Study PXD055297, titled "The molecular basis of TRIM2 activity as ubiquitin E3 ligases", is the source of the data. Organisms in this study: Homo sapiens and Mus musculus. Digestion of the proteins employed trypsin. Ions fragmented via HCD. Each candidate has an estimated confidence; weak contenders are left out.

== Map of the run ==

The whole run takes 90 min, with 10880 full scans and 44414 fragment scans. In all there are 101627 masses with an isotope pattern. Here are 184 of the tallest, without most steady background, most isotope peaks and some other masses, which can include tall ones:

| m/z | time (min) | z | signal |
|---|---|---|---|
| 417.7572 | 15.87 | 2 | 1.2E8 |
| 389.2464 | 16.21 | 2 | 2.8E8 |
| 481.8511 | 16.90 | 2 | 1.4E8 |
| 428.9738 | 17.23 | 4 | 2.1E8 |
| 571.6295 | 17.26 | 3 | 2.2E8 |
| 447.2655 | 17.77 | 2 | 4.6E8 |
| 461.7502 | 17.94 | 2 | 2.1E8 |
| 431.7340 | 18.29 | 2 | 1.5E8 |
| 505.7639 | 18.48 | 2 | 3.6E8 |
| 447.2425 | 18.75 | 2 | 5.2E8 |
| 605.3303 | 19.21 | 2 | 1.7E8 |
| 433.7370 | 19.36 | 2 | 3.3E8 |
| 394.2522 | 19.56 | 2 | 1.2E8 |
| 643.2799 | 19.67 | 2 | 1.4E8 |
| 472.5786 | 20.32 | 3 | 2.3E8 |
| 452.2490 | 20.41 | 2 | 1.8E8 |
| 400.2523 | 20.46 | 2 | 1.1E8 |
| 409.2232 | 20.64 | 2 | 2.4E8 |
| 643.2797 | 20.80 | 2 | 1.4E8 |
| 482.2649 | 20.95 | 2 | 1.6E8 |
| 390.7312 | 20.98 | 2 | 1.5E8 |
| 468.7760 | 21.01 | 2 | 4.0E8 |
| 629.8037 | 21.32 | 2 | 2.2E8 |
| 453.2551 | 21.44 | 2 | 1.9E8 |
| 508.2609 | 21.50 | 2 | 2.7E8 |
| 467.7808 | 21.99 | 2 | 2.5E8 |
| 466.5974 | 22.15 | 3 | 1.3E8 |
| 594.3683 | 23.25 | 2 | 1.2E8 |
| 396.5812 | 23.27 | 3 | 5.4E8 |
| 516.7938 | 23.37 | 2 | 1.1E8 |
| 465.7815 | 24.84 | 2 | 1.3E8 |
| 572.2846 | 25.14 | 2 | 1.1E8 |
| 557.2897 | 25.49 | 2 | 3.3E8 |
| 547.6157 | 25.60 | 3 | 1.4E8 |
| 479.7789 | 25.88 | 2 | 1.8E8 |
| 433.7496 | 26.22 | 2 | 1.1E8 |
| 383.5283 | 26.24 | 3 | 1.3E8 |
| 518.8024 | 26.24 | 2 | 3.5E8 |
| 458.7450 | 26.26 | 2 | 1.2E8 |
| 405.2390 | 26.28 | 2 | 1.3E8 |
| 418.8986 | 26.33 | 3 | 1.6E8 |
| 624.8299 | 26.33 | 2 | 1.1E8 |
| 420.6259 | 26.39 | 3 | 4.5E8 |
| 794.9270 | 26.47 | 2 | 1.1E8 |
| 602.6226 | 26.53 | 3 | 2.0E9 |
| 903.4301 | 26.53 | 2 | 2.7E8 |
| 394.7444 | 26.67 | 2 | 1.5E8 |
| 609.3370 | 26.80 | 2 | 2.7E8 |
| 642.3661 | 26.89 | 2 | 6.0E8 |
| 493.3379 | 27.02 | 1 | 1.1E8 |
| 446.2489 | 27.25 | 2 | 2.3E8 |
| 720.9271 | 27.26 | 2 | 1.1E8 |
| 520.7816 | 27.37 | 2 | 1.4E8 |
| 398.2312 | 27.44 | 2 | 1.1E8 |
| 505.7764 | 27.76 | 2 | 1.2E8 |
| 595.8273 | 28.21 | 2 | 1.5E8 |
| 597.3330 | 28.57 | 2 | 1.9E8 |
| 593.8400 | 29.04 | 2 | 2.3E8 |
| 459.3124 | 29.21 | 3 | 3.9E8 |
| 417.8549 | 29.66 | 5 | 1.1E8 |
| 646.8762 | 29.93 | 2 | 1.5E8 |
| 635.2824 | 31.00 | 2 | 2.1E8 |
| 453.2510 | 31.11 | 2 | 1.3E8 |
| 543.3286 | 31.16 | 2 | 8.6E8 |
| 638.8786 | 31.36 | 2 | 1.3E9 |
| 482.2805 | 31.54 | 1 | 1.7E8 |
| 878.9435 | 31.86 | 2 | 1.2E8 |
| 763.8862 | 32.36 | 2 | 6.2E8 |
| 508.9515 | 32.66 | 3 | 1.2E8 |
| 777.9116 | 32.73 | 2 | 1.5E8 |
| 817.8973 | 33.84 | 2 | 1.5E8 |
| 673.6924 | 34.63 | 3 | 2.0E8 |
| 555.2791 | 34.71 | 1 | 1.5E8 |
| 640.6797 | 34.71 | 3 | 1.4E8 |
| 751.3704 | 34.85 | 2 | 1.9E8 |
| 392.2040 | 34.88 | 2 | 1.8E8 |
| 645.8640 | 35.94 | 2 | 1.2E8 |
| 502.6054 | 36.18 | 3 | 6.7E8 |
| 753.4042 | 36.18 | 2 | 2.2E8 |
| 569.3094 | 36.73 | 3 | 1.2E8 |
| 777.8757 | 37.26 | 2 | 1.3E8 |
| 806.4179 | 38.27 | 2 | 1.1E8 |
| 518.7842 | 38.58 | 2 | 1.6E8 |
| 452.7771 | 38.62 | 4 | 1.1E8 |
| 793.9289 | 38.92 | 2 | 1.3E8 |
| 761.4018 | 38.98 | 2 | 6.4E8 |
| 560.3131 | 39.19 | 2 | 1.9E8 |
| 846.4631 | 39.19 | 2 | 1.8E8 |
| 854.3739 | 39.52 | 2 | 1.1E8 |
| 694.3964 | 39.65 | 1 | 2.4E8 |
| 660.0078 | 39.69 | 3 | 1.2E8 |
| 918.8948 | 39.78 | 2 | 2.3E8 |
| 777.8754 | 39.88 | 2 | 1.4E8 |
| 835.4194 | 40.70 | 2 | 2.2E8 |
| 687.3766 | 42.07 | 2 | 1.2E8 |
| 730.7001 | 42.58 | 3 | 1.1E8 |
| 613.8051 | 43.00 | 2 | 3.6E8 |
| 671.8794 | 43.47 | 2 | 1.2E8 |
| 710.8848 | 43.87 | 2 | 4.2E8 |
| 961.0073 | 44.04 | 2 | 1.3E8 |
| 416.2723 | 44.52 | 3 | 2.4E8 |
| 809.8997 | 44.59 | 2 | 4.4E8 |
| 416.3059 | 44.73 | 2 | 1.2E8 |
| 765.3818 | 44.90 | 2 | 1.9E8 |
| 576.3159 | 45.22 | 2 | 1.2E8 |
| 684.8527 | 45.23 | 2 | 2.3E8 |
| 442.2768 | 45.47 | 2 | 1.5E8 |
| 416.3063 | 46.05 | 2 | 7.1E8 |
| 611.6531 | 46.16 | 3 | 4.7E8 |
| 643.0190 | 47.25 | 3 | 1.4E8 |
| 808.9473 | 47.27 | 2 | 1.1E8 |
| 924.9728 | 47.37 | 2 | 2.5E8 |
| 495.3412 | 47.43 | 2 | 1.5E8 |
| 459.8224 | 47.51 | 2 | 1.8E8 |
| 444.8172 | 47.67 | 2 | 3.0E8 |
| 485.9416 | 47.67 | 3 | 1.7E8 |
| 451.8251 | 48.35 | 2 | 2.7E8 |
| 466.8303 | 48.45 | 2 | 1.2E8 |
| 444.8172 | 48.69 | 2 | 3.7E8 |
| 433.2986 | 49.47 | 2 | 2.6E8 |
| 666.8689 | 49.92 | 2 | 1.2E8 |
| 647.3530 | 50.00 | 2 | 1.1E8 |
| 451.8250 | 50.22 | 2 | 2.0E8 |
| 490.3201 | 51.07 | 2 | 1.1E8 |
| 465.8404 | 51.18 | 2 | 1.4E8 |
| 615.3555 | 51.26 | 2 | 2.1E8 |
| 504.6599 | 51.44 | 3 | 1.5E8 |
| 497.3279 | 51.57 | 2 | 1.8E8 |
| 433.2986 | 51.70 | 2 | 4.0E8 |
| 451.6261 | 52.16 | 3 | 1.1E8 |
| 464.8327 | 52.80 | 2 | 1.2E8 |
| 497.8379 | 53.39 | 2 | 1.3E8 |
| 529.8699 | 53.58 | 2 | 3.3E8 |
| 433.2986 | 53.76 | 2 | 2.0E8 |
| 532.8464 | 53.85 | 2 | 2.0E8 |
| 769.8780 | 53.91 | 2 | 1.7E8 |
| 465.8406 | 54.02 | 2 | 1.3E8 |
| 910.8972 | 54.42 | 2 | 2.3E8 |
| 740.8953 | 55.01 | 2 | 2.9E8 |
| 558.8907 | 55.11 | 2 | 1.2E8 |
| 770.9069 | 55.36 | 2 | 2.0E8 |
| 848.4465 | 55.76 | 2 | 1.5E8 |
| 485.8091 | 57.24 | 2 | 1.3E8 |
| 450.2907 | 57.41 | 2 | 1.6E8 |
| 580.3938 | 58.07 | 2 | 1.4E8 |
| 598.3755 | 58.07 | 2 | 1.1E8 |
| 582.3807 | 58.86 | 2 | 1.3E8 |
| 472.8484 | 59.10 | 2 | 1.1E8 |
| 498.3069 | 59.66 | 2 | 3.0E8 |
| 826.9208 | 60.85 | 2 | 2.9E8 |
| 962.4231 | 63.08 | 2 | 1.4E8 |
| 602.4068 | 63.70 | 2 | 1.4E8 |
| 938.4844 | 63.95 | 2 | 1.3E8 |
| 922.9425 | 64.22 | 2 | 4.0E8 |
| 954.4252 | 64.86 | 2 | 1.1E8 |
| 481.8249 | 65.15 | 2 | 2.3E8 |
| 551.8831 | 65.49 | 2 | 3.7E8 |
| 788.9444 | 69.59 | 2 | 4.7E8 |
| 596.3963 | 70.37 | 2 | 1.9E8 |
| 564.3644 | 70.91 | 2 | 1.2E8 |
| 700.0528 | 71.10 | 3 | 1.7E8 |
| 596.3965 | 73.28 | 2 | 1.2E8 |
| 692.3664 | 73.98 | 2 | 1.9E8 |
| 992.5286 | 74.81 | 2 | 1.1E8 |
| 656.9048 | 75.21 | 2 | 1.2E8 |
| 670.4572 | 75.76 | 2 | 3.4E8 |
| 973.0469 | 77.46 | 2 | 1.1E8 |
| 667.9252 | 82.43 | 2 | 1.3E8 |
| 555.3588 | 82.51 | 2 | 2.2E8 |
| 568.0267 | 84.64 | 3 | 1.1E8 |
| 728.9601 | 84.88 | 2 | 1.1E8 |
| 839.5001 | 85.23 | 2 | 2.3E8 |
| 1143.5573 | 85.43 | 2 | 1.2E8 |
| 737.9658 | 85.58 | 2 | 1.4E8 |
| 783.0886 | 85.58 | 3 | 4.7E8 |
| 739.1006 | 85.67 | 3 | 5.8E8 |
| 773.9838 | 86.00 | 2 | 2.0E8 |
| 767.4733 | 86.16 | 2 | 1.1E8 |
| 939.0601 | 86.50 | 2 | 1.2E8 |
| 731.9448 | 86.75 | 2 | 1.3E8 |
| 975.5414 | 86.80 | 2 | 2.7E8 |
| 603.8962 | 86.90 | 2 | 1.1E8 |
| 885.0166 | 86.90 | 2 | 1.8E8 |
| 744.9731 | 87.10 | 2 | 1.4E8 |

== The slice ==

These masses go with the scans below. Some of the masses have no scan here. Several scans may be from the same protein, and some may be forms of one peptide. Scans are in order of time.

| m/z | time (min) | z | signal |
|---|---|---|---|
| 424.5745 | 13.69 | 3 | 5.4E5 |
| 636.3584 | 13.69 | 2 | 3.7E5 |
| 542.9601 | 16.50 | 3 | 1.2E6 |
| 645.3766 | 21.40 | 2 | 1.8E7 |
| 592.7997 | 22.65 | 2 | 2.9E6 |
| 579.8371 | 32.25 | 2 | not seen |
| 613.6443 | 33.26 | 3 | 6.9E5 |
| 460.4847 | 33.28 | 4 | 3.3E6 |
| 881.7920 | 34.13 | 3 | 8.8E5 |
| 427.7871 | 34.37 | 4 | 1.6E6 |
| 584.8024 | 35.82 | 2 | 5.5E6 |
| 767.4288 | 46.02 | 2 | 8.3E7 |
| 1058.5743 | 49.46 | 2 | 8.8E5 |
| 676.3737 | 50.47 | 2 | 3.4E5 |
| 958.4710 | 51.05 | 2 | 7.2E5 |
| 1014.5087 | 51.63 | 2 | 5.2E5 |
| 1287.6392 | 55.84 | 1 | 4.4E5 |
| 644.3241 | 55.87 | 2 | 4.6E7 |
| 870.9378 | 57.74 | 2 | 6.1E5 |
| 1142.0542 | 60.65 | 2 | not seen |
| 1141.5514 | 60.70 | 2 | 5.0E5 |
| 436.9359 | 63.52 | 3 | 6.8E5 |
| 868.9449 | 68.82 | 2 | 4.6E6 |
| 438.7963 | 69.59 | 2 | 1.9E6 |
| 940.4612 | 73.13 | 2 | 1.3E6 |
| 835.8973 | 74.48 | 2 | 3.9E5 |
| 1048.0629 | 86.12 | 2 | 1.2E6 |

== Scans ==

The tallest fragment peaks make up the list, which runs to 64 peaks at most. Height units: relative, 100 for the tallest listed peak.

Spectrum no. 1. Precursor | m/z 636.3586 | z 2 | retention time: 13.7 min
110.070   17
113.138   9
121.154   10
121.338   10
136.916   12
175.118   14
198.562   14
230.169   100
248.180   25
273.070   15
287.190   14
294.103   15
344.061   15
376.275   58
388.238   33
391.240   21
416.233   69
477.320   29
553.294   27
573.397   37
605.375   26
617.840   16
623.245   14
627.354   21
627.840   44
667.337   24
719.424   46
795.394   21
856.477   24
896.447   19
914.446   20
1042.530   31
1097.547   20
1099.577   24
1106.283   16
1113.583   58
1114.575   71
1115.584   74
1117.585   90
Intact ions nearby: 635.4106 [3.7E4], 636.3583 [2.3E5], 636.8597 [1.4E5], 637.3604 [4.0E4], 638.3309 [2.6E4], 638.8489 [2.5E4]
Match: [TMT6plex]-GEHNQTK[TMT6plex] 0.99
Source protein: LIM domain and actin-binding protein 1 (Lima1, Q9ERG0)
Peak labels:
110.070  imm. H
230.169  tag ion
287.190  b1
376.275  y1
388.238  a2
416.233  b2
477.320  y2
553.294  b3
605.375  y3
627.354  prec-H2O 2+
627.840  prec-NH3 2+
667.337  b4
719.424  y4
795.394  b5
856.477  y5
896.447  b6

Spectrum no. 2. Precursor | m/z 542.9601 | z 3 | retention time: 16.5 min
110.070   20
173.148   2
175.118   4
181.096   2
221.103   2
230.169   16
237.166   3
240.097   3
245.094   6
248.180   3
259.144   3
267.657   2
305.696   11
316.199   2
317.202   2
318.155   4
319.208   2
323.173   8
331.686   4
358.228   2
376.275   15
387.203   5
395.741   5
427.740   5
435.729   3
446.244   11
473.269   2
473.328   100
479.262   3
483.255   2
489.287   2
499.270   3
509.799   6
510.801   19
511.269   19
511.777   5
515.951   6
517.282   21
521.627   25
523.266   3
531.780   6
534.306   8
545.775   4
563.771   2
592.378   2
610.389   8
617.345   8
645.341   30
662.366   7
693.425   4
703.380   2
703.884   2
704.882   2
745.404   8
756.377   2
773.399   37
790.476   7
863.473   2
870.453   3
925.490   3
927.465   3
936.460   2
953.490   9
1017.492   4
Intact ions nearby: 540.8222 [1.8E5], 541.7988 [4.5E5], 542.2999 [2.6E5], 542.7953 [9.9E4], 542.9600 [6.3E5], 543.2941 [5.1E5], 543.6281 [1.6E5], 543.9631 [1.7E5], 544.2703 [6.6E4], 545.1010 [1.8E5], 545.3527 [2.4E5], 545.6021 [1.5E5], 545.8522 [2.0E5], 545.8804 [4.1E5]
Match: [TMT6plex]-SEAQQPM[Oxidation]HPK[TMT6plex] 0.99
Source protein: LIM domain and actin-binding protein 1 (Lima1, Q9ERG0)
Peak labels:
110.070  imm. H
230.169  tag ion
237.166  y2 2+
245.094  PM[Oxidation] internal
305.696  y3 2+
317.202  b1
376.275  y1
395.741  y5-CH4SO 2+
427.740  y5 2+
446.244  b2
473.328  y2
483.255  y6-NH3 2+
489.287  a3
499.270  b3-H2O
517.282  b3
521.627  prec-CH4SO 3+
592.378  y3-H2O
610.389  y3
617.345  a4
645.341  b4
693.425  y4-CH4SO
745.404  a5
756.377  b5-NH3
773.399  b5
790.476  y5-CH4SO
870.453  b6
953.490  b7-CH4SO
1017.492  b7

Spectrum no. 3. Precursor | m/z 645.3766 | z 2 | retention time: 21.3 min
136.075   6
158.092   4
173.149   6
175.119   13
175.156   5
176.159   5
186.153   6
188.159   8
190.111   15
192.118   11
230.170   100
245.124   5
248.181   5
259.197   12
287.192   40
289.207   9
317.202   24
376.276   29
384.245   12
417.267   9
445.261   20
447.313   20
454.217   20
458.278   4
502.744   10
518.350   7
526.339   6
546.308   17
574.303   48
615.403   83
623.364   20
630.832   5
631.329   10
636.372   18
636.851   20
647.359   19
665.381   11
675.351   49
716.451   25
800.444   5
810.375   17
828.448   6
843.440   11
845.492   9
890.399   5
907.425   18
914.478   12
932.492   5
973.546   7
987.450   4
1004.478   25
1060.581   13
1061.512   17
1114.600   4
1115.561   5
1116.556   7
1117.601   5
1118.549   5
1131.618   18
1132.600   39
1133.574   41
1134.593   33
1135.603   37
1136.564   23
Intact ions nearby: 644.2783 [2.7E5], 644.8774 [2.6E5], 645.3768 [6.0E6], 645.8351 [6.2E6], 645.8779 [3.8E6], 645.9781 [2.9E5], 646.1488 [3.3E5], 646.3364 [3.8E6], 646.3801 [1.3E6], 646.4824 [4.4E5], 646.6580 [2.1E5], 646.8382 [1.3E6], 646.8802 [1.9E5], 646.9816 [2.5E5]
Match: [TMT6plex]-SQETPAAK[TMT6plex] 0.99
Source protein: U1 small nuclear ribonucleoprotein A (Snrpa, Q62189)
Peak labels:
230.170  tag ion
289.207  a1
317.202  b1
376.276  y1
417.267  a2
445.261  b2
447.313  y2
518.350  y3
546.308  a3
574.303  b3
615.403  y4
636.372  prec-H2O 2+
647.359  a4
675.351  b4
716.451  y5
843.440  b6
845.492  y6
914.478  b7
973.546  y7
Another precursor seems to contribute: [TMT6plex]-GPPPSYGGSSR (2+, m/z 645.83): y1 175.119, b2 384.245, b5 665.381, y8 810.375, b6 828.448, y9 907.425, y10 1004.478, b10 1116.556

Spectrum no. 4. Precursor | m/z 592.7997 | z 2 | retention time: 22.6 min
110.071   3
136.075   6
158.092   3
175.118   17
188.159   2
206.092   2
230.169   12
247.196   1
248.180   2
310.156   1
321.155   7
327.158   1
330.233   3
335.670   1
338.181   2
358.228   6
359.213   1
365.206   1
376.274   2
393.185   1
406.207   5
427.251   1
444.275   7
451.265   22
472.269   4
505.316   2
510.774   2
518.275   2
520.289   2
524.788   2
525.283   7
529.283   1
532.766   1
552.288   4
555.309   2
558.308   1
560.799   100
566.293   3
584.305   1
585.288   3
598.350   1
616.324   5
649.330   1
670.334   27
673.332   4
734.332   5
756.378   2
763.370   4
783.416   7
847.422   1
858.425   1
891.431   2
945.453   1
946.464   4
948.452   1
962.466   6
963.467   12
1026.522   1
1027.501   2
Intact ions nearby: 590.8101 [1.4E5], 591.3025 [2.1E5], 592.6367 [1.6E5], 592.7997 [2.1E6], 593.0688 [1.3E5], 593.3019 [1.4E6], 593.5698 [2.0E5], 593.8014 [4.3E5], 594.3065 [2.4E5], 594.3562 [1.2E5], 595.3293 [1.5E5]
Match: [TMT6plex]-QNM[Oxidation]DIYR 0.99
Source protein: RNA-binding protein 5 (Rbm5, Q91YE7)
Peak labels:
136.075  imm. Y
158.092  y1-NH3
175.118  y1
230.169  tag ion
321.155  y2-NH3
330.233  a1
338.181  y2
358.228  b1
444.275  a2
451.265  y3
472.269  b2
555.309  b3-CH4SO
560.799  prec-CH4SO 2+
566.293  y4
649.330  y5-CH4SO
670.334  b4-CH4SO
734.332  b4
763.370  y6-CH4SO
783.416  b5-CH4SO
847.422  b5

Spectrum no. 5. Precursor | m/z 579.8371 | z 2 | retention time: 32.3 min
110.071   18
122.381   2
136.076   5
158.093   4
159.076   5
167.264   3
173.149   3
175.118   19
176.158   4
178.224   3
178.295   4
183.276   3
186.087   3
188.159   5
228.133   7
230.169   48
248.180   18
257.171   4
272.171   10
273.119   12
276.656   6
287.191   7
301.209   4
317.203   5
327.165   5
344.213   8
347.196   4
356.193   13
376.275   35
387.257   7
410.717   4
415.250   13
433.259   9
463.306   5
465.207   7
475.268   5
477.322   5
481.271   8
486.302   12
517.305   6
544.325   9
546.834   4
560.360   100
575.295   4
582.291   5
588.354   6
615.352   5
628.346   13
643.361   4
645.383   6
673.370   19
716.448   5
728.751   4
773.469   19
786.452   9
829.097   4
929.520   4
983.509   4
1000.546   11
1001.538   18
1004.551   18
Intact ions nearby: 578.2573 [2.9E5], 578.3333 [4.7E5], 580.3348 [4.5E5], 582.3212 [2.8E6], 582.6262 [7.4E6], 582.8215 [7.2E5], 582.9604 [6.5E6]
Match: [TMT6plex]-GSTPTLTPR 0.75
Source protein: RBPJ-interacting and tubulin-associated protein 1 (RITA1, Q96K30, Homo sapiens), if the peptide is right
Peak labels:
158.093  y1-NH3
175.118  y1
230.169  tag ion
272.171  y2
287.191  b1
356.193  y3-NH3
475.268  b3
486.302  y4
673.370  b5
786.452  b6

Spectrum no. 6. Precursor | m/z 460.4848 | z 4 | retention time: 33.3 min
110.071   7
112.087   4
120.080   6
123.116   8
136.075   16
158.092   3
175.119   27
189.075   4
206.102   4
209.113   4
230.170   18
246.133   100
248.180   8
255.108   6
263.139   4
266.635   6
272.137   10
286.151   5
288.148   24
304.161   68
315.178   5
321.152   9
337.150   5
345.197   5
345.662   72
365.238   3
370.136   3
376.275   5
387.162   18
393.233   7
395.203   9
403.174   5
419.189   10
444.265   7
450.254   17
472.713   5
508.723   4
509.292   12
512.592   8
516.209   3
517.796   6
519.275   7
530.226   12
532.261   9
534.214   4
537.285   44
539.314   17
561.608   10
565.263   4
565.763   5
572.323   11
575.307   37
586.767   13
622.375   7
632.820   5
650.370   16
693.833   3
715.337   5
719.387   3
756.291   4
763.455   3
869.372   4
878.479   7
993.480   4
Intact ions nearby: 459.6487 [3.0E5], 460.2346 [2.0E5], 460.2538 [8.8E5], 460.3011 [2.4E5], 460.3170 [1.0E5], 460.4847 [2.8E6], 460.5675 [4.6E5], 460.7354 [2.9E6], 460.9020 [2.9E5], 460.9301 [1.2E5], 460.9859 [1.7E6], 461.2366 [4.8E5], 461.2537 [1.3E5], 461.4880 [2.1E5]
Match: [TMT6plex]-YGSIIDRDDRDER 0.99
Source protein: RNA-binding protein 5 (Rbm5, Q91YE7)
Peak labels:
112.087  imm. R-NH3
136.075  imm. Y
158.092  y1-NH3
175.119  y1
230.170  tag ion
272.137  DR internal
286.151  y2-H2O
288.148  y4 2+
304.161  y2
321.152  y7 3+
337.150  y5-NH3 2+
345.662  y5 2+
365.238  a1
387.162  DRD internal
393.233  b1
403.174  y6 2+
419.189  y3
450.254  b2
472.713  y7-NH3 2+
509.292  a3
512.592  b11 3+
517.796  b7 2+
519.275  b3-H2O
530.226  y8-NH3 2+
537.285  b3
575.307  b8 2+
586.767  y9-NH3 2+
622.375  a4
632.820  b9 2+
650.370  b4
715.337  y12-NH3 2+
763.455  b5
878.479  b6

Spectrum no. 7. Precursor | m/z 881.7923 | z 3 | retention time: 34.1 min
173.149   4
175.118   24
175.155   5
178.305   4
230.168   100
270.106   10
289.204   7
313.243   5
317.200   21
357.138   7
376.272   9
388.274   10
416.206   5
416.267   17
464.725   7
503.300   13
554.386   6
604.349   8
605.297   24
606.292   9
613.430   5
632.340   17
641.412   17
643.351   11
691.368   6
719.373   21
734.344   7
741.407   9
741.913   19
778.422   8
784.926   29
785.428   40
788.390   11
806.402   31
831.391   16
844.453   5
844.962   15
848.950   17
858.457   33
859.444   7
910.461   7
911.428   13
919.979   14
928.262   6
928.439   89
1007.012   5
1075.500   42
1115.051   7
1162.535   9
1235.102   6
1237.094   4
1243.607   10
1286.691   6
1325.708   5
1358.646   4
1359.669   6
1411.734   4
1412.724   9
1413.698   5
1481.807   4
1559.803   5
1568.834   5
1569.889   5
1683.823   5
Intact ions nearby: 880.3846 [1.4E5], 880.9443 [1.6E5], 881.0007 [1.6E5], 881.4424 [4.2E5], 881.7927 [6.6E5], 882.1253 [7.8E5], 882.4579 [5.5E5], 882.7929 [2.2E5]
Match: [TMT6plex]-SVSESSPGDSPVK[TMT6plex]PPEGSSGAAR 0.99
Source protein: Caskin-1 (Caskin1, Q6P9K8)
Peak labels:
175.118  y1
230.168  tag ion
270.106  PGD internal
289.204  a1
317.200  b1
357.138  SPGD internal
388.274  a2
416.267  b2
464.725  y10 2+
503.300  b3
554.386  PVK[TMT6plex] internal
604.349  a4
605.297  y7
632.340  b4
641.412  SPVK[TMT6plex] internal
643.351  y11 2+
719.373  b5
734.344  y8
741.407  y13 2+
784.926  y14 2+
785.428  y14 2+ 13C
788.390  b6-H2O
806.402  b6
831.391  y9
858.457  b13 2+
910.461  y17-H2O 2+
928.439  y10
1075.500  b9
1162.535  b10
1358.646  b12
1481.807  y13
1568.834  y14

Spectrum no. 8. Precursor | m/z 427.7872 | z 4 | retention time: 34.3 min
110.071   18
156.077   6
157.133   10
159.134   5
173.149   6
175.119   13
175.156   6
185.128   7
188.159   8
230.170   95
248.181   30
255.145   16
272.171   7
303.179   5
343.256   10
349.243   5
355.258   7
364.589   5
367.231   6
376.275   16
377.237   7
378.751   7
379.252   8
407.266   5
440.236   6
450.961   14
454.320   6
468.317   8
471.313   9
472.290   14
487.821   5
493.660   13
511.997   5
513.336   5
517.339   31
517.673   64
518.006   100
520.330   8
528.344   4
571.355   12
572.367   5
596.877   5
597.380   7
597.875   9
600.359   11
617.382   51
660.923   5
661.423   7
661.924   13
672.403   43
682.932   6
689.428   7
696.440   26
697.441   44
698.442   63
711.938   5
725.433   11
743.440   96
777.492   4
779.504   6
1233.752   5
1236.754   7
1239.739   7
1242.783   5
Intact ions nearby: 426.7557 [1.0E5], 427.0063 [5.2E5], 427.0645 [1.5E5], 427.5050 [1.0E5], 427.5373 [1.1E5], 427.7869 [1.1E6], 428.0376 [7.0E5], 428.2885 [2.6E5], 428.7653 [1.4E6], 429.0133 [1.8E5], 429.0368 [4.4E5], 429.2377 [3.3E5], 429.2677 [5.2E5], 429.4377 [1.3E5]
Match: [TMT6plex]-FK[TMT6plex]K[TMT6plex]PGSK[TMT6plex] 0.90
Source protein: Polypyrimidine tract-binding protein 2 (Ptbp2, Q91Z31) (or a close relative)
Peak labels:
230.170  tag ion
349.243  a1
364.589  b3 3+
376.275  y1
377.237  b1
487.821  y5 2+
520.330  y3
600.359  y4-NH3
617.382  y4

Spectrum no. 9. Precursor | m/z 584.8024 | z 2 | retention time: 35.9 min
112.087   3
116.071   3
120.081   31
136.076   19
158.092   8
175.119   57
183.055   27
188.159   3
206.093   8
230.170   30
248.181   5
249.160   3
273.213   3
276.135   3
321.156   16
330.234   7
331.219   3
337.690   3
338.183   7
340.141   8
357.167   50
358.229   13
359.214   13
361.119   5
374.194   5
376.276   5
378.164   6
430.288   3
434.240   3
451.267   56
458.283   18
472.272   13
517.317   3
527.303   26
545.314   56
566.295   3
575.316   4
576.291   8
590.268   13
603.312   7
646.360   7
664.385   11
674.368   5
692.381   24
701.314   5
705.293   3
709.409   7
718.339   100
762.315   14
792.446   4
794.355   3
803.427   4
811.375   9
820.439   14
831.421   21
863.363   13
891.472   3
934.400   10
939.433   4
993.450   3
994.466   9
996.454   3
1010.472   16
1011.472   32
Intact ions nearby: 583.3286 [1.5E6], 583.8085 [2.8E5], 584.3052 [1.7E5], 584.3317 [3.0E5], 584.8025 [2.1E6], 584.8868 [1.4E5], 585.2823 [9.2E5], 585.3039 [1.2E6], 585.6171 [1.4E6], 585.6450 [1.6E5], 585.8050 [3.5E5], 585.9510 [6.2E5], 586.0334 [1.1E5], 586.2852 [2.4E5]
Against scan 4, the neutral mass is about 15.99 Da lighter. The peaks in common include that scan's b1, b2, y1, y2, y3 and y4. Moved by the same mass: scan 4's b4 to 718.339, b5 to 831.421.
Match: [TMT6plex]-QNMDIYR 0.99
Source protein: RNA-binding protein 5 (Rbm5, Q91YE7)
Peak labels:
112.087  imm. R-NH3
136.076  imm. Y
158.092  y1-NH3
175.119  y1
230.170  tag ion
321.156  y2-NH3
330.234  a1
338.183  y2
358.229  b1
361.119  NMD internal
434.240  y3-NH3
451.267  y3
472.272  b2
566.295  y4
575.316  a3
576.291  prec-NH3 2+
603.312  b3
701.314  b4-NH3
718.339  b4
794.355  y6-NH3
803.427  a5
811.375  y6
831.421  b5

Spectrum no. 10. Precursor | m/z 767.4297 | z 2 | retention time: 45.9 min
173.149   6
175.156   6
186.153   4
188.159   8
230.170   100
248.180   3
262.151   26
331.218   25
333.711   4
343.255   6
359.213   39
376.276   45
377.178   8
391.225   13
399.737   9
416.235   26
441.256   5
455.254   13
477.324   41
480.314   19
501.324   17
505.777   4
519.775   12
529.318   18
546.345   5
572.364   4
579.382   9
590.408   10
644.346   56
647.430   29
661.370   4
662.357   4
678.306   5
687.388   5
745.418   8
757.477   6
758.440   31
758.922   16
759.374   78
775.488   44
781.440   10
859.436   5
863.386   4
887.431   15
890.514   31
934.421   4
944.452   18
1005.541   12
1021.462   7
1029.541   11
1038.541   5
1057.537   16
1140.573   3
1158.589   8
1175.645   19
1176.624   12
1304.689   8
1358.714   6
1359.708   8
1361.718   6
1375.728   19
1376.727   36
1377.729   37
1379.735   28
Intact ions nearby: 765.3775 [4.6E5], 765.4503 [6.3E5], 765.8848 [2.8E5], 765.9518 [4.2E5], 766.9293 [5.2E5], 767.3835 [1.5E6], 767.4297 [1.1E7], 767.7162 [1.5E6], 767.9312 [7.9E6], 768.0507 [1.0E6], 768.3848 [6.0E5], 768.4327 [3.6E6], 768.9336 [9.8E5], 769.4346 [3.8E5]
Match: [TMT6plex]-EGLDDQGLTK[TMT6plex] 0.99
Source protein: Polypyrimidine tract-binding protein 2 (Ptbp2, Q91Z31)
Peak labels:
230.170  tag ion
331.218  a1
359.213  b1
376.276  y1
416.235  b2
477.324  y2
501.324  a3
529.318  b3
590.408  y3
644.346  b4
647.430  y4
757.477  y5-H2O
758.922  prec-NH3 2+
759.374  b5
775.488  y5
859.436  a6
887.431  b6
890.514  y6
944.452  b7
1005.541  y7
1029.541  a8
1057.537  b8
1140.573  b9-H2O
1158.589  b9
1175.645  y9
Another precursor seems to contribute: [TMT6plex]-IHVSDQELQSANASVDDSR (3+, m/z 767.38): y2 262.151, y3 377.178, b2 480.314, b3 579.382, y6 678.306, b5 781.440, y8 863.386, y9 934.421, y10 1021.462, b7 1038.541

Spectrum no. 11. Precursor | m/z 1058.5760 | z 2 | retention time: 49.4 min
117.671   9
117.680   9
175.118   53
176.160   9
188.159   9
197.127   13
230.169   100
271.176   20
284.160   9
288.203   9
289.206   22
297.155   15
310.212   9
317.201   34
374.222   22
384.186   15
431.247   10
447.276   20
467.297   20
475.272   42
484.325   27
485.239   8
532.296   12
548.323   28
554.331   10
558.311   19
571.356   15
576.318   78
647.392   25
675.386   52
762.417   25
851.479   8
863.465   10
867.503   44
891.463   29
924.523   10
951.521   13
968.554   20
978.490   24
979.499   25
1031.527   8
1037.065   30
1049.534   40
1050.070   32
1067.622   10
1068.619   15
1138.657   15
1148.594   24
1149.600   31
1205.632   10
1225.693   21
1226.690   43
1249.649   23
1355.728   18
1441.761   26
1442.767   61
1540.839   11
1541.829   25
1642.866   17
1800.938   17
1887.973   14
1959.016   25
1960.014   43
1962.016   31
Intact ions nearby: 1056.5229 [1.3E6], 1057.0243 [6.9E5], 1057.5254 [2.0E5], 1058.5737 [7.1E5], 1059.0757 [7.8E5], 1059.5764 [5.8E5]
Match: [TMT6plex]-SGTTVSESAVTPAQSPVLR 0.99
Source protein: Polypyrimidine tract-binding protein 2 (Ptbp2, Q91Z31)
Peak labels:
175.118  y1
197.127  PV internal
230.169  tag ion
271.176  y2-NH3
284.160  SPV internal
288.203  y2
289.206  a1
297.155  PAQ internal
310.212  PVL internal
317.201  b1
374.222  b2
384.186  PAQS internal
447.276  a3
467.297  y4-NH3
475.272  b3
484.325  y4
548.323  a4
554.331  y5-NH3
558.311  b4-H2O
571.356  y5
576.318  b4
647.392  a5
675.386  b5
762.417  b6
863.465  y17-NH3 2+
867.503  y8
891.463  b7
951.521  y9-NH3
968.554  y9
978.490  b8
979.499  b8 13C
1031.527  b9-H2O
1049.534  b9
1050.070  prec-NH3 2+
1067.622  y10
1138.657  y11
1148.594  b10
1149.600  b10 13C
1225.693  y12
1249.649  b11
1441.761  y14
1540.839  y15

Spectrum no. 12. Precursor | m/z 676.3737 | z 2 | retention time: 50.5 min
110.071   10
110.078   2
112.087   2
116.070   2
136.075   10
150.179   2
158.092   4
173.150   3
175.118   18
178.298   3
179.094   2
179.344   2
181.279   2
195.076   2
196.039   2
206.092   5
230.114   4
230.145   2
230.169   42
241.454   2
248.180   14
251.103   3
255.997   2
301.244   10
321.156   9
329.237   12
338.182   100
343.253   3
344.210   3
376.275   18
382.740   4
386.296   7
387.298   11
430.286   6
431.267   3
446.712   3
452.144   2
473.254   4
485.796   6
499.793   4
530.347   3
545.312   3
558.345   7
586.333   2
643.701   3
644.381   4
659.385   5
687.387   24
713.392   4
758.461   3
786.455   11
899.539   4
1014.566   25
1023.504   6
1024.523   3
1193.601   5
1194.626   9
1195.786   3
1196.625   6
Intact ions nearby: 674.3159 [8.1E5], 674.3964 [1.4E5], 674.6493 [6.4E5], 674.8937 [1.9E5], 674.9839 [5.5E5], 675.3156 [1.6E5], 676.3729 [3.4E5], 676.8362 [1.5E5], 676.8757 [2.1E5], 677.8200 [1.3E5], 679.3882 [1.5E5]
Match: [TMT6plex]-VTQEVIDYR 0.99
Source protein: Terminal nucleotidyltransferase 4A (Tent4a, Q6PB75)
Peak labels:
112.087  imm. R-NH3
136.075  imm. Y
158.092  y1-NH3
175.118  y1
230.114  TQ internal
230.169  tag ion
301.244  a1
321.156  y2-NH3
329.237  b1
338.182  y2
430.286  b2
530.347  a3
558.345  b3
687.387  b4
758.461  a5
786.455  b5
899.539  b6
1014.566  b7
1023.504  y8

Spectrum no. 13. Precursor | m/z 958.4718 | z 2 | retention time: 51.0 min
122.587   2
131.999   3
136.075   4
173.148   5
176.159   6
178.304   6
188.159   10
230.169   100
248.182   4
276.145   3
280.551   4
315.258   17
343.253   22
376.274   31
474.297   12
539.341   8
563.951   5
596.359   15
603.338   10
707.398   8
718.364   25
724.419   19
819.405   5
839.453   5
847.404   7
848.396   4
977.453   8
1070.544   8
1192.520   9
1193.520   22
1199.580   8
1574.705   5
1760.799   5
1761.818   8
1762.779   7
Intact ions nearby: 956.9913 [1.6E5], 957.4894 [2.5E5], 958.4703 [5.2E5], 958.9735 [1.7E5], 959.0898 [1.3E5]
Match: [TMT6plex]-LMEDEETDQGYK[TMT6plex] 0.99
Source protein: Coilin (Coil, Q5SU73)
Peak labels:
136.075  imm. Y
230.169  tag ion
315.258  a1
343.253  b1
376.274  y1
474.297  b2
539.341  y2
596.359  y3
603.338  b3
707.398  y4-NH3
718.364  b4
724.419  y4
819.405  a5
839.453  y5
847.404  b5
1192.520  b8

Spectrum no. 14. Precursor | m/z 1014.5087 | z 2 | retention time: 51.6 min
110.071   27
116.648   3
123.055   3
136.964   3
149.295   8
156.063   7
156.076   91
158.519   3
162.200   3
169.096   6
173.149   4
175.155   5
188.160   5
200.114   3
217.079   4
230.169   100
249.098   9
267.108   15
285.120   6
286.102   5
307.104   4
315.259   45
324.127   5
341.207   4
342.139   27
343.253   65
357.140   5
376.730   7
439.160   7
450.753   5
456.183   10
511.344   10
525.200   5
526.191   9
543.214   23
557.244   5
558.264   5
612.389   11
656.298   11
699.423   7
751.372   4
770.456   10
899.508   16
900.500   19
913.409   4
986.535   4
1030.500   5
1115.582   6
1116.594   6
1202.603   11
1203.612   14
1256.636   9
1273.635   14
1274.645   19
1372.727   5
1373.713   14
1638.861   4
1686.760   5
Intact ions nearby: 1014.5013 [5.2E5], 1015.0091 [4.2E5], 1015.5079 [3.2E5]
Match: [TMT6plex]-LPATSAESESAVISNGEH 0.99
Source protein: Hydroxymethylglutaryl-CoA synthase, cytoplasmic (Hmgcs1, Q8JZK9)
Peak labels:
110.071  imm. H
156.076  y1
169.096  PA internal
217.079  ES internal
230.169  tag ion
267.108  y2-H2O
285.120  y2
315.259  a1
324.127  y3-H2O
342.139  y3
343.253  b1
439.160  y4-NH3
456.183  y4
511.344  b3
525.200  y5-H2O
526.191  y5-NH3
543.214  y5
612.389  b4
656.298  y6
699.423  b5
770.456  b6
899.508  b7
986.535  b8
1115.582  b9
1116.594  b9 13C
1202.603  b10
1203.612  b10 13C
1273.635  b11
1274.645  b11 13C
1372.727  b12

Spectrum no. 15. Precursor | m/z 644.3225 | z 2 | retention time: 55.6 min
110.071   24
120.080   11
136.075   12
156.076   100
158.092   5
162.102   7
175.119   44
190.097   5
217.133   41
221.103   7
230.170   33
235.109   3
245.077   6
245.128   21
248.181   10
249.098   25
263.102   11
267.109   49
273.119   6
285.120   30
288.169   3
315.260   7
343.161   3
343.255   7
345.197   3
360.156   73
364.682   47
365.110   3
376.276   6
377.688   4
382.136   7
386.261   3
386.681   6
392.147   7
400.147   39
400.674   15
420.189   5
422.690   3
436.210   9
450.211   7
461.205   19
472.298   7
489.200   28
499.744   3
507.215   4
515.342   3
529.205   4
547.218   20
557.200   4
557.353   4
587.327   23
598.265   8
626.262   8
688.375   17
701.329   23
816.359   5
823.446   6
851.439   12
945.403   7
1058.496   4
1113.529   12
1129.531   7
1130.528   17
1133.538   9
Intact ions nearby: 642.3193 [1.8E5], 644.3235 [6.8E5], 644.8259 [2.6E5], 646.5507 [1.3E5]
Match: [TMT6plex]-LEDTYFDR 0.99
Source protein: Hydroxymethylglutaryl-CoA synthase, cytoplasmic (Hmgcs1, Q8JZK9)
Peak labels:
120.080  imm. F
136.075  imm. Y
158.092  y1-NH3
175.119  y1
230.170  tag ion
273.119  y2-NH3
315.260  a1
343.255  b1
420.189  y3-NH3
472.298  b2
587.327  b3
688.375  b4
701.329  y5
816.359  y6
823.446  a5
851.439  b5
945.403  y7
1113.529  b7

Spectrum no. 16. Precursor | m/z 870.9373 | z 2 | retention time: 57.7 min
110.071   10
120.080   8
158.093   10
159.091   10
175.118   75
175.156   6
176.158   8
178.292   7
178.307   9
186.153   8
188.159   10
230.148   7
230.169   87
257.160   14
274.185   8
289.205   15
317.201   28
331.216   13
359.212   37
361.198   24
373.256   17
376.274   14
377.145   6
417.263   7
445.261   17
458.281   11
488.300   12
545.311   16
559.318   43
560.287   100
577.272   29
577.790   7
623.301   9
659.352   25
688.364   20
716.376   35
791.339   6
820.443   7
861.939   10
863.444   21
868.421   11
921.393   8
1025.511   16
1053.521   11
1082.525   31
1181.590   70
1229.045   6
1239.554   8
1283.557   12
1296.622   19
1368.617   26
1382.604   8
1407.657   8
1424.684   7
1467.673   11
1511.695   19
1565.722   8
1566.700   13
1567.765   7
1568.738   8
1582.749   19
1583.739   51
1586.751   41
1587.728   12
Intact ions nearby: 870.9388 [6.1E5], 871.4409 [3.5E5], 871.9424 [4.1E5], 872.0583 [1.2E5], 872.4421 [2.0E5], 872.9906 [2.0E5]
Match: [TMT6plex]-SQDVGFW[Trp->Kynurenin]EGEVVR 0.90
Source protein: LIM domain and actin-binding protein 1 (Lima1, Q9ERG0)
Peak labels:
120.080  imm. F
158.093  y1-NH3
159.091  imm. W
175.118  y1
230.169  tag ion
257.160  y2-NH3
274.185  y2
289.205  a1
317.201  b1
373.256  y3
377.145  W[Trp->Kynurenin]EG internal
417.263  a2
445.261  b2
559.318  y5
560.287  b3
659.352  b4
688.364  y6
716.376  b5
861.939  prec-H2O 2+
863.444  b6
1025.511  y8
1053.521  b7
1082.525  y9
1181.590  y10
1296.622  y11
1368.617  b10
1407.657  y12-NH3
1424.684  y12
1467.673  b11

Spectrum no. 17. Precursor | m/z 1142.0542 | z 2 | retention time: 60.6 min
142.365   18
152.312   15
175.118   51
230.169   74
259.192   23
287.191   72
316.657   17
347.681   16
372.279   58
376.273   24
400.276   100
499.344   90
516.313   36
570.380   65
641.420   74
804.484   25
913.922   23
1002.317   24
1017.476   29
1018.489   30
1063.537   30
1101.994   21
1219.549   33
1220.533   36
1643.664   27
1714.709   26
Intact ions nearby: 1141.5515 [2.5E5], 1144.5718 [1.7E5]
Match: [TMT6plex]-GLVAAYSGDSDNEEELVER at M+1 0.99
Source protein: RNA-binding protein 5 (Rbm5, Q91YE7)
Peak labels:
175.118  y1
230.169  tag ion
287.191  b1
372.279  a2
400.276  b2
499.344  b3
516.313  y4
570.380  b4
641.420  b5
804.484  b6
1017.476  y8
1219.549  y10

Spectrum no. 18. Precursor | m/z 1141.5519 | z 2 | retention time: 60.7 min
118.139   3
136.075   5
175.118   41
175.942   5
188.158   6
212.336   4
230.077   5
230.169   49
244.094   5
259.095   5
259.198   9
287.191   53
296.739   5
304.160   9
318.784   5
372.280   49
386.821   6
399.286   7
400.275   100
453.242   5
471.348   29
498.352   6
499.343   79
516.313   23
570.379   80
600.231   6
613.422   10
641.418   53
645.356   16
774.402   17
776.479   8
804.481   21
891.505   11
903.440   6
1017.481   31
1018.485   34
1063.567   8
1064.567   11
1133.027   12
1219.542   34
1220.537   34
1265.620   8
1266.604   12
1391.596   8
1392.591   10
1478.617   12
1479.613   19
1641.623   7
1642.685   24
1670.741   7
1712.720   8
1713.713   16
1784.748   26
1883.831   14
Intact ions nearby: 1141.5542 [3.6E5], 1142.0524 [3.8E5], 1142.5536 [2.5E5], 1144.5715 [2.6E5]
Match: [TMT6plex]-GLVAAYSGDSDNEEELVER 0.99
Source protein: RNA-binding protein 5 (Rbm5, Q91YE7)
Peak labels:
136.075  imm. Y
175.118  y1
230.077  DN internal
230.169  tag ion
244.094  NE internal
259.198  a1
287.191  b1
304.160  y2
372.280  a2
400.275  b2
471.348  a3
499.343  b3
516.313  y4
570.379  b4
613.422  a5
641.418  b5
645.356  y5
774.402  y6
804.481  b6
891.505  b7
903.440  y7
1017.481  y8
1018.485  y8 13C
1063.567  b9
1219.542  y10
1220.537  y10 13C
1265.620  b11
1391.596  y12
1392.591  y12 13C
1478.617  y13
1479.613  y13 13C
1712.720  y15
1713.713  y15 13C

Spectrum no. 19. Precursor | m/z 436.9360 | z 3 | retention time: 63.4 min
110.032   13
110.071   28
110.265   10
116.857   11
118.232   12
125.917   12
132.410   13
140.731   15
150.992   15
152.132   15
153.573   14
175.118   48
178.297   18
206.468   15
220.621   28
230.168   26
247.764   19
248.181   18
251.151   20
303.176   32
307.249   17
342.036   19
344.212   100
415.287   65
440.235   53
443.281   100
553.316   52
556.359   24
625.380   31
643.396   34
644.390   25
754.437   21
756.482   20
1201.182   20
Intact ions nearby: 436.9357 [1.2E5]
Match: [TMT6plex]-NVLSLLHQR 0.99
Source protein: Peroxisomal membrane protein PMP34 (Slc25a17, O70579)
Peak labels:
110.071  imm. H
175.118  y1
220.621  y3 2+
230.168  tag ion
251.151  LH internal
303.176  y2
344.212  b1
415.287  a2
440.235  y3
443.281  b2
553.316  y4
556.359  b3
625.380  b4-H2O
643.396  b4
756.482  b5

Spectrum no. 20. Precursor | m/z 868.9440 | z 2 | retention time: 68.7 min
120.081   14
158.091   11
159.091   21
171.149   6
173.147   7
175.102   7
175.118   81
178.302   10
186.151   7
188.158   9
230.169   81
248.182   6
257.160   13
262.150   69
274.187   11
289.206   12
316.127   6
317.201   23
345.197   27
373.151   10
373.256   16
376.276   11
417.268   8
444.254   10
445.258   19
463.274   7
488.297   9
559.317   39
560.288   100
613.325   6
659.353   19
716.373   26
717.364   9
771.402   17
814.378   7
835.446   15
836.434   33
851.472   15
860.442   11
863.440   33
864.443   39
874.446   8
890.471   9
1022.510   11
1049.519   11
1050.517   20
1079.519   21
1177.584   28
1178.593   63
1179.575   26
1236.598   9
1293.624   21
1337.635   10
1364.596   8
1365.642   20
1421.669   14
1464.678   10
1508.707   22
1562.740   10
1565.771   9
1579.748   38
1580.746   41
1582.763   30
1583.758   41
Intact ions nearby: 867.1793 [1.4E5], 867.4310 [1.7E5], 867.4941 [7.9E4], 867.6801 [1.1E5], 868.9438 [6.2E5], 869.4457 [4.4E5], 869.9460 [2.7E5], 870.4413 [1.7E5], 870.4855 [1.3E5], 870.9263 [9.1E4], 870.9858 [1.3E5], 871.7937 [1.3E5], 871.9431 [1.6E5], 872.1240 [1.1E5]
Against scan 16, the neutral mass is about 3.99 Da lighter. The peaks in common include that scan's b3, b4, b5, b6, y1, y2, y3 and y5. Shifted by that mass: scan 16's b7 to 1049.519, y10 to 1177.584.
Match: [TMT6plex]-SQDVGFWEGEVVR 0.99
Source protein: LIM domain and actin-binding protein 1 (Lima1, Q9ERG0)
Peak labels:
120.081  imm. F
158.091  y1-NH3
159.091  imm. W
175.118  y1
230.169  tag ion
257.160  y2-NH3
274.187  y2
289.206  a1
317.201  b1
373.151  WEG internal
373.256  y3
417.268  a2
445.258  b2
559.317  y5
560.288  b3
659.353  b4
716.373  b5
835.446  a6
863.440  b6
874.446  y7
1049.519  b7
1177.584  y10

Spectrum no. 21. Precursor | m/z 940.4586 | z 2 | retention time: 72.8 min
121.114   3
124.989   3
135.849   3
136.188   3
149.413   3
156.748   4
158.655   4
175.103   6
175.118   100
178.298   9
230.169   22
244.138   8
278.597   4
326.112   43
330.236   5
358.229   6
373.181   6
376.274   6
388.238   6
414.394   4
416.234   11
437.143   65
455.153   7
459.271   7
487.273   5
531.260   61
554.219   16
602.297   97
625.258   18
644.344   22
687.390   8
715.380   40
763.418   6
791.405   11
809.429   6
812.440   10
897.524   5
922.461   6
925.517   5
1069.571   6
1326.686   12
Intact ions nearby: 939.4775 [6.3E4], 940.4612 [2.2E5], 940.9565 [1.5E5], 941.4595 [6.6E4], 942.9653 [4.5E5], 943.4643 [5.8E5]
Match: [TMT6plex]-QEDIPISGWAVEC[Trioxidation]R 0.90
Source protein: Propionyl-CoA carboxylase alpha chain, mitochondrial (Pcca, Q91ZA3)
Peak labels:
175.118  y1
230.169  tag ion
326.112  y2
330.236  a1
358.229  b1
437.143  y3-H2O
455.153  y3
459.271  a2
487.273  b2
554.219  y4
602.297  b3
625.258  y5
687.390  a4
715.380  b4
812.440  b5
897.524  a6
925.517  b6
1069.571  b8
1326.686  b10

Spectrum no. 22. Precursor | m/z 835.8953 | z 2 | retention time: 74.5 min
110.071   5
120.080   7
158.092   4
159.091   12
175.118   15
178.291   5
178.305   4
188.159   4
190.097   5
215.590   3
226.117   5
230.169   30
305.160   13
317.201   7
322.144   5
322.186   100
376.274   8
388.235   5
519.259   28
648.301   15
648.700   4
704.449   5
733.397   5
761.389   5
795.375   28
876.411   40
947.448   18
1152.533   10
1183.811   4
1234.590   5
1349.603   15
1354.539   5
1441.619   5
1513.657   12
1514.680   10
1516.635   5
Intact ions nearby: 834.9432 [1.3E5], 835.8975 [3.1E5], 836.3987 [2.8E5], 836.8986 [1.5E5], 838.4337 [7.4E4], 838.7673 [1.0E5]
Match: [TMT6plex]-SSDELDAWTDFR 0.99
Source protein: Forkhead box protein O3 (Foxo3, Q9WVH4)
Peak labels:
120.080  imm. F
158.092  y1-NH3
159.091  imm. W
175.118  y1
230.169  tag ion
305.160  y2-NH3
317.201  b1
322.186  y2
519.259  b3
648.301  b4
761.389  b5
795.375  y6
876.411  b6
947.448  b7
1152.533  y9
1349.603  b10

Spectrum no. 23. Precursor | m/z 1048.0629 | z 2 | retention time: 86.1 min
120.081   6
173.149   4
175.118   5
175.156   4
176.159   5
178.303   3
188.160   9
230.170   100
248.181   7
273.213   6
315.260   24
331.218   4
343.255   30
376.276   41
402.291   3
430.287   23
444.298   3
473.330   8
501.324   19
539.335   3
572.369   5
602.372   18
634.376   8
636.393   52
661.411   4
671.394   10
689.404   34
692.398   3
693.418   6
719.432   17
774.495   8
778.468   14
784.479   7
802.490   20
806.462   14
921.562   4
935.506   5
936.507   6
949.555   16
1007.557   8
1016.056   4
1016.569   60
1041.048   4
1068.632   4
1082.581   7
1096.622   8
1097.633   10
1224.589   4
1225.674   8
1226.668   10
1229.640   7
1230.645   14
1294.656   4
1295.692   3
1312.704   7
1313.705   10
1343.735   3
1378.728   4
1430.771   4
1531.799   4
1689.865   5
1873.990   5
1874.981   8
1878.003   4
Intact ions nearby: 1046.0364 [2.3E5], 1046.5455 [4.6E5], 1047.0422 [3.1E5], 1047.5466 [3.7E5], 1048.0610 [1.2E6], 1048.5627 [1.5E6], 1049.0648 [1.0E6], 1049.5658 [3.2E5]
Match: [TMT6plex]-ISATSIFFESM[Oxidation]PYK[TMT6plex] 0.99
Source protein: Serine hydroxymethyltransferase, mitochondrial (Shmt2, Q9CZN7) (or a close relative)
Peak labels:
120.081  imm. F
230.170  tag ion
315.260  a1
343.255  b1
376.276  y1
402.291  a2
430.287  b2
473.330  a3
501.324  b3
539.335  y2
602.372  b4
636.393  y3
661.411  a5
671.394  b5-H2O
689.404  b5
719.432  y4-CH4SO
774.495  a6
784.479  b6-H2O
802.490  b6
806.462  y5-CH4SO
921.562  a7
935.506  y6-CH4SO
936.507  y6-CH4SO 13C
949.555  b7
1068.632  a8
1082.581  y7-CH4SO
1096.622  b8
1097.633  b8 13C
1225.674  b9
1226.668  b9 13C
1229.640  y8-CH4SO
1312.704  b10
1313.705  b10 13C

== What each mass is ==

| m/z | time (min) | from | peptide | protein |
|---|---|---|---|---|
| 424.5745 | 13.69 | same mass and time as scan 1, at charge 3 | [TMT6plex]-GEHNQTK[TMT6plex] | Lima1 |
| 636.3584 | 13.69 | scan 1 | [TMT6plex]-GEHNQTK[TMT6plex] | Lima1 |
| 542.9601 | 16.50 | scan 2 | [TMT6plex]-SEAQQPM[Oxidation]HPK[TMT6plex] | Lima1 |
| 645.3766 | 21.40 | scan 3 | [TMT6plex]-SQETPAAK[TMT6plex] | Snrpa |
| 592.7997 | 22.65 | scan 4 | [TMT6plex]-QNM[Oxidation]DIYR | Rbm5 |
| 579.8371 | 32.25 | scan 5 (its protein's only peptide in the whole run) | [TMT6plex]-GSTPTLTPR (uncertain) | RITA1, if the peptide is right (rests on one peptide) |
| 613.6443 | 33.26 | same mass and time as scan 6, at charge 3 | [TMT6plex]-YGSIIDRDDRDER | Rbm5 |
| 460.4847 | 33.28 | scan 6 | [TMT6plex]-YGSIIDRDDRDER | Rbm5 |
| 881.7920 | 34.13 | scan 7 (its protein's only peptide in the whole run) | [TMT6plex]-SVSESSPGDSPVK[TMT6plex]PPEGSSGAAR | Caskin1 (rests on one peptide) |
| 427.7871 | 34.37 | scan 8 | [TMT6plex]-FK[TMT6plex]K[TMT6plex]PGSK[TMT6plex] | Ptbp2 (or a close relative) |
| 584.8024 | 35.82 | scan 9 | [TMT6plex]-QNMDIYR | Rbm5 |
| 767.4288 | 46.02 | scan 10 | [TMT6plex]-EGLDDQGLTK[TMT6plex] | Ptbp2 |
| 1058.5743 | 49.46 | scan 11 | [TMT6plex]-SGTTVSESAVTPAQSPVLR | Ptbp2 |
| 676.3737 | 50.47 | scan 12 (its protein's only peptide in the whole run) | [TMT6plex]-VTQEVIDYR | Tent4a (rests on one peptide) |
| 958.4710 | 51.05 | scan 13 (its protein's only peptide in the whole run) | [TMT6plex]-LMEDEETDQGYK[TMT6plex] | Coil (rests on one peptide) |
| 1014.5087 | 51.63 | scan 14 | [TMT6plex]-LPATSAESESAVISNGEH | Hmgcs1 |
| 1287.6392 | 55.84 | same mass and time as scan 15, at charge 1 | [TMT6plex]-LEDTYFDR | Hmgcs1 |
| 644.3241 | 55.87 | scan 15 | [TMT6plex]-LEDTYFDR | Hmgcs1 |
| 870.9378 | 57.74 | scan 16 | [TMT6plex]-SQDVGFW[Trp->Kynurenin]EGEVVR | Lima1 |
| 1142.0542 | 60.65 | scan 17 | [TMT6plex]-GLVAAYSGDSDNEEELVER at M+1 | Rbm5 |
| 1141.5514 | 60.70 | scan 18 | [TMT6plex]-GLVAAYSGDSDNEEELVER | Rbm5 |
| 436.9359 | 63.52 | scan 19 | [TMT6plex]-NVLSLLHQR | Slc25a17 |
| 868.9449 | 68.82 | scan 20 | [TMT6plex]-SQDVGFWEGEVVR | Lima1 |
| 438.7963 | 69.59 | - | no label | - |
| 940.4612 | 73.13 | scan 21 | [TMT6plex]-QEDIPISGWAVEC[Trioxidation]R | Pcca |
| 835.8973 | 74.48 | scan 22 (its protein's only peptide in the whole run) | [TMT6plex]-SSDELDAWTDFR | Foxo3 (rests on one peptide) |
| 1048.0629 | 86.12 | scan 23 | [TMT6plex]-ISATSIFFESM[Oxidation]PYK[TMT6plex] | Shmt2 (or a close relative) |

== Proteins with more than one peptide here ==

- Scans 1, 2, 16 and 20: 3 peptides of LIM domain and actin-binding protein 1 (Lima1, Q9ERG0). These scans cover residues 204-210, 348-357 and 720-732 of its 753 residues.
- Scans 4, 6, 9, 17 and 18: 3 peptides of RNA-binding protein 5 (Rbm5, Q91YE7). These scans cover residues 16-28, 615-633 and 674-680 of its 815 residues.
- Scans 8, 10 and 11: 3 peptides of Polypyrimidine tract-binding protein 2 (Ptbp2, Q91Z31). These scans cover residues 164-182, 420-429 and 439-445 of its 531 residues. 1 of the peptides could also come from a close relative.
- Scans 14 and 15: 2 peptides of Hydroxymethylglutaryl-CoA synthase, cytoplasmic (Hmgcs1, Q8JZK9). These scans cover residues 306-313 and 503-520 of its 520 residues.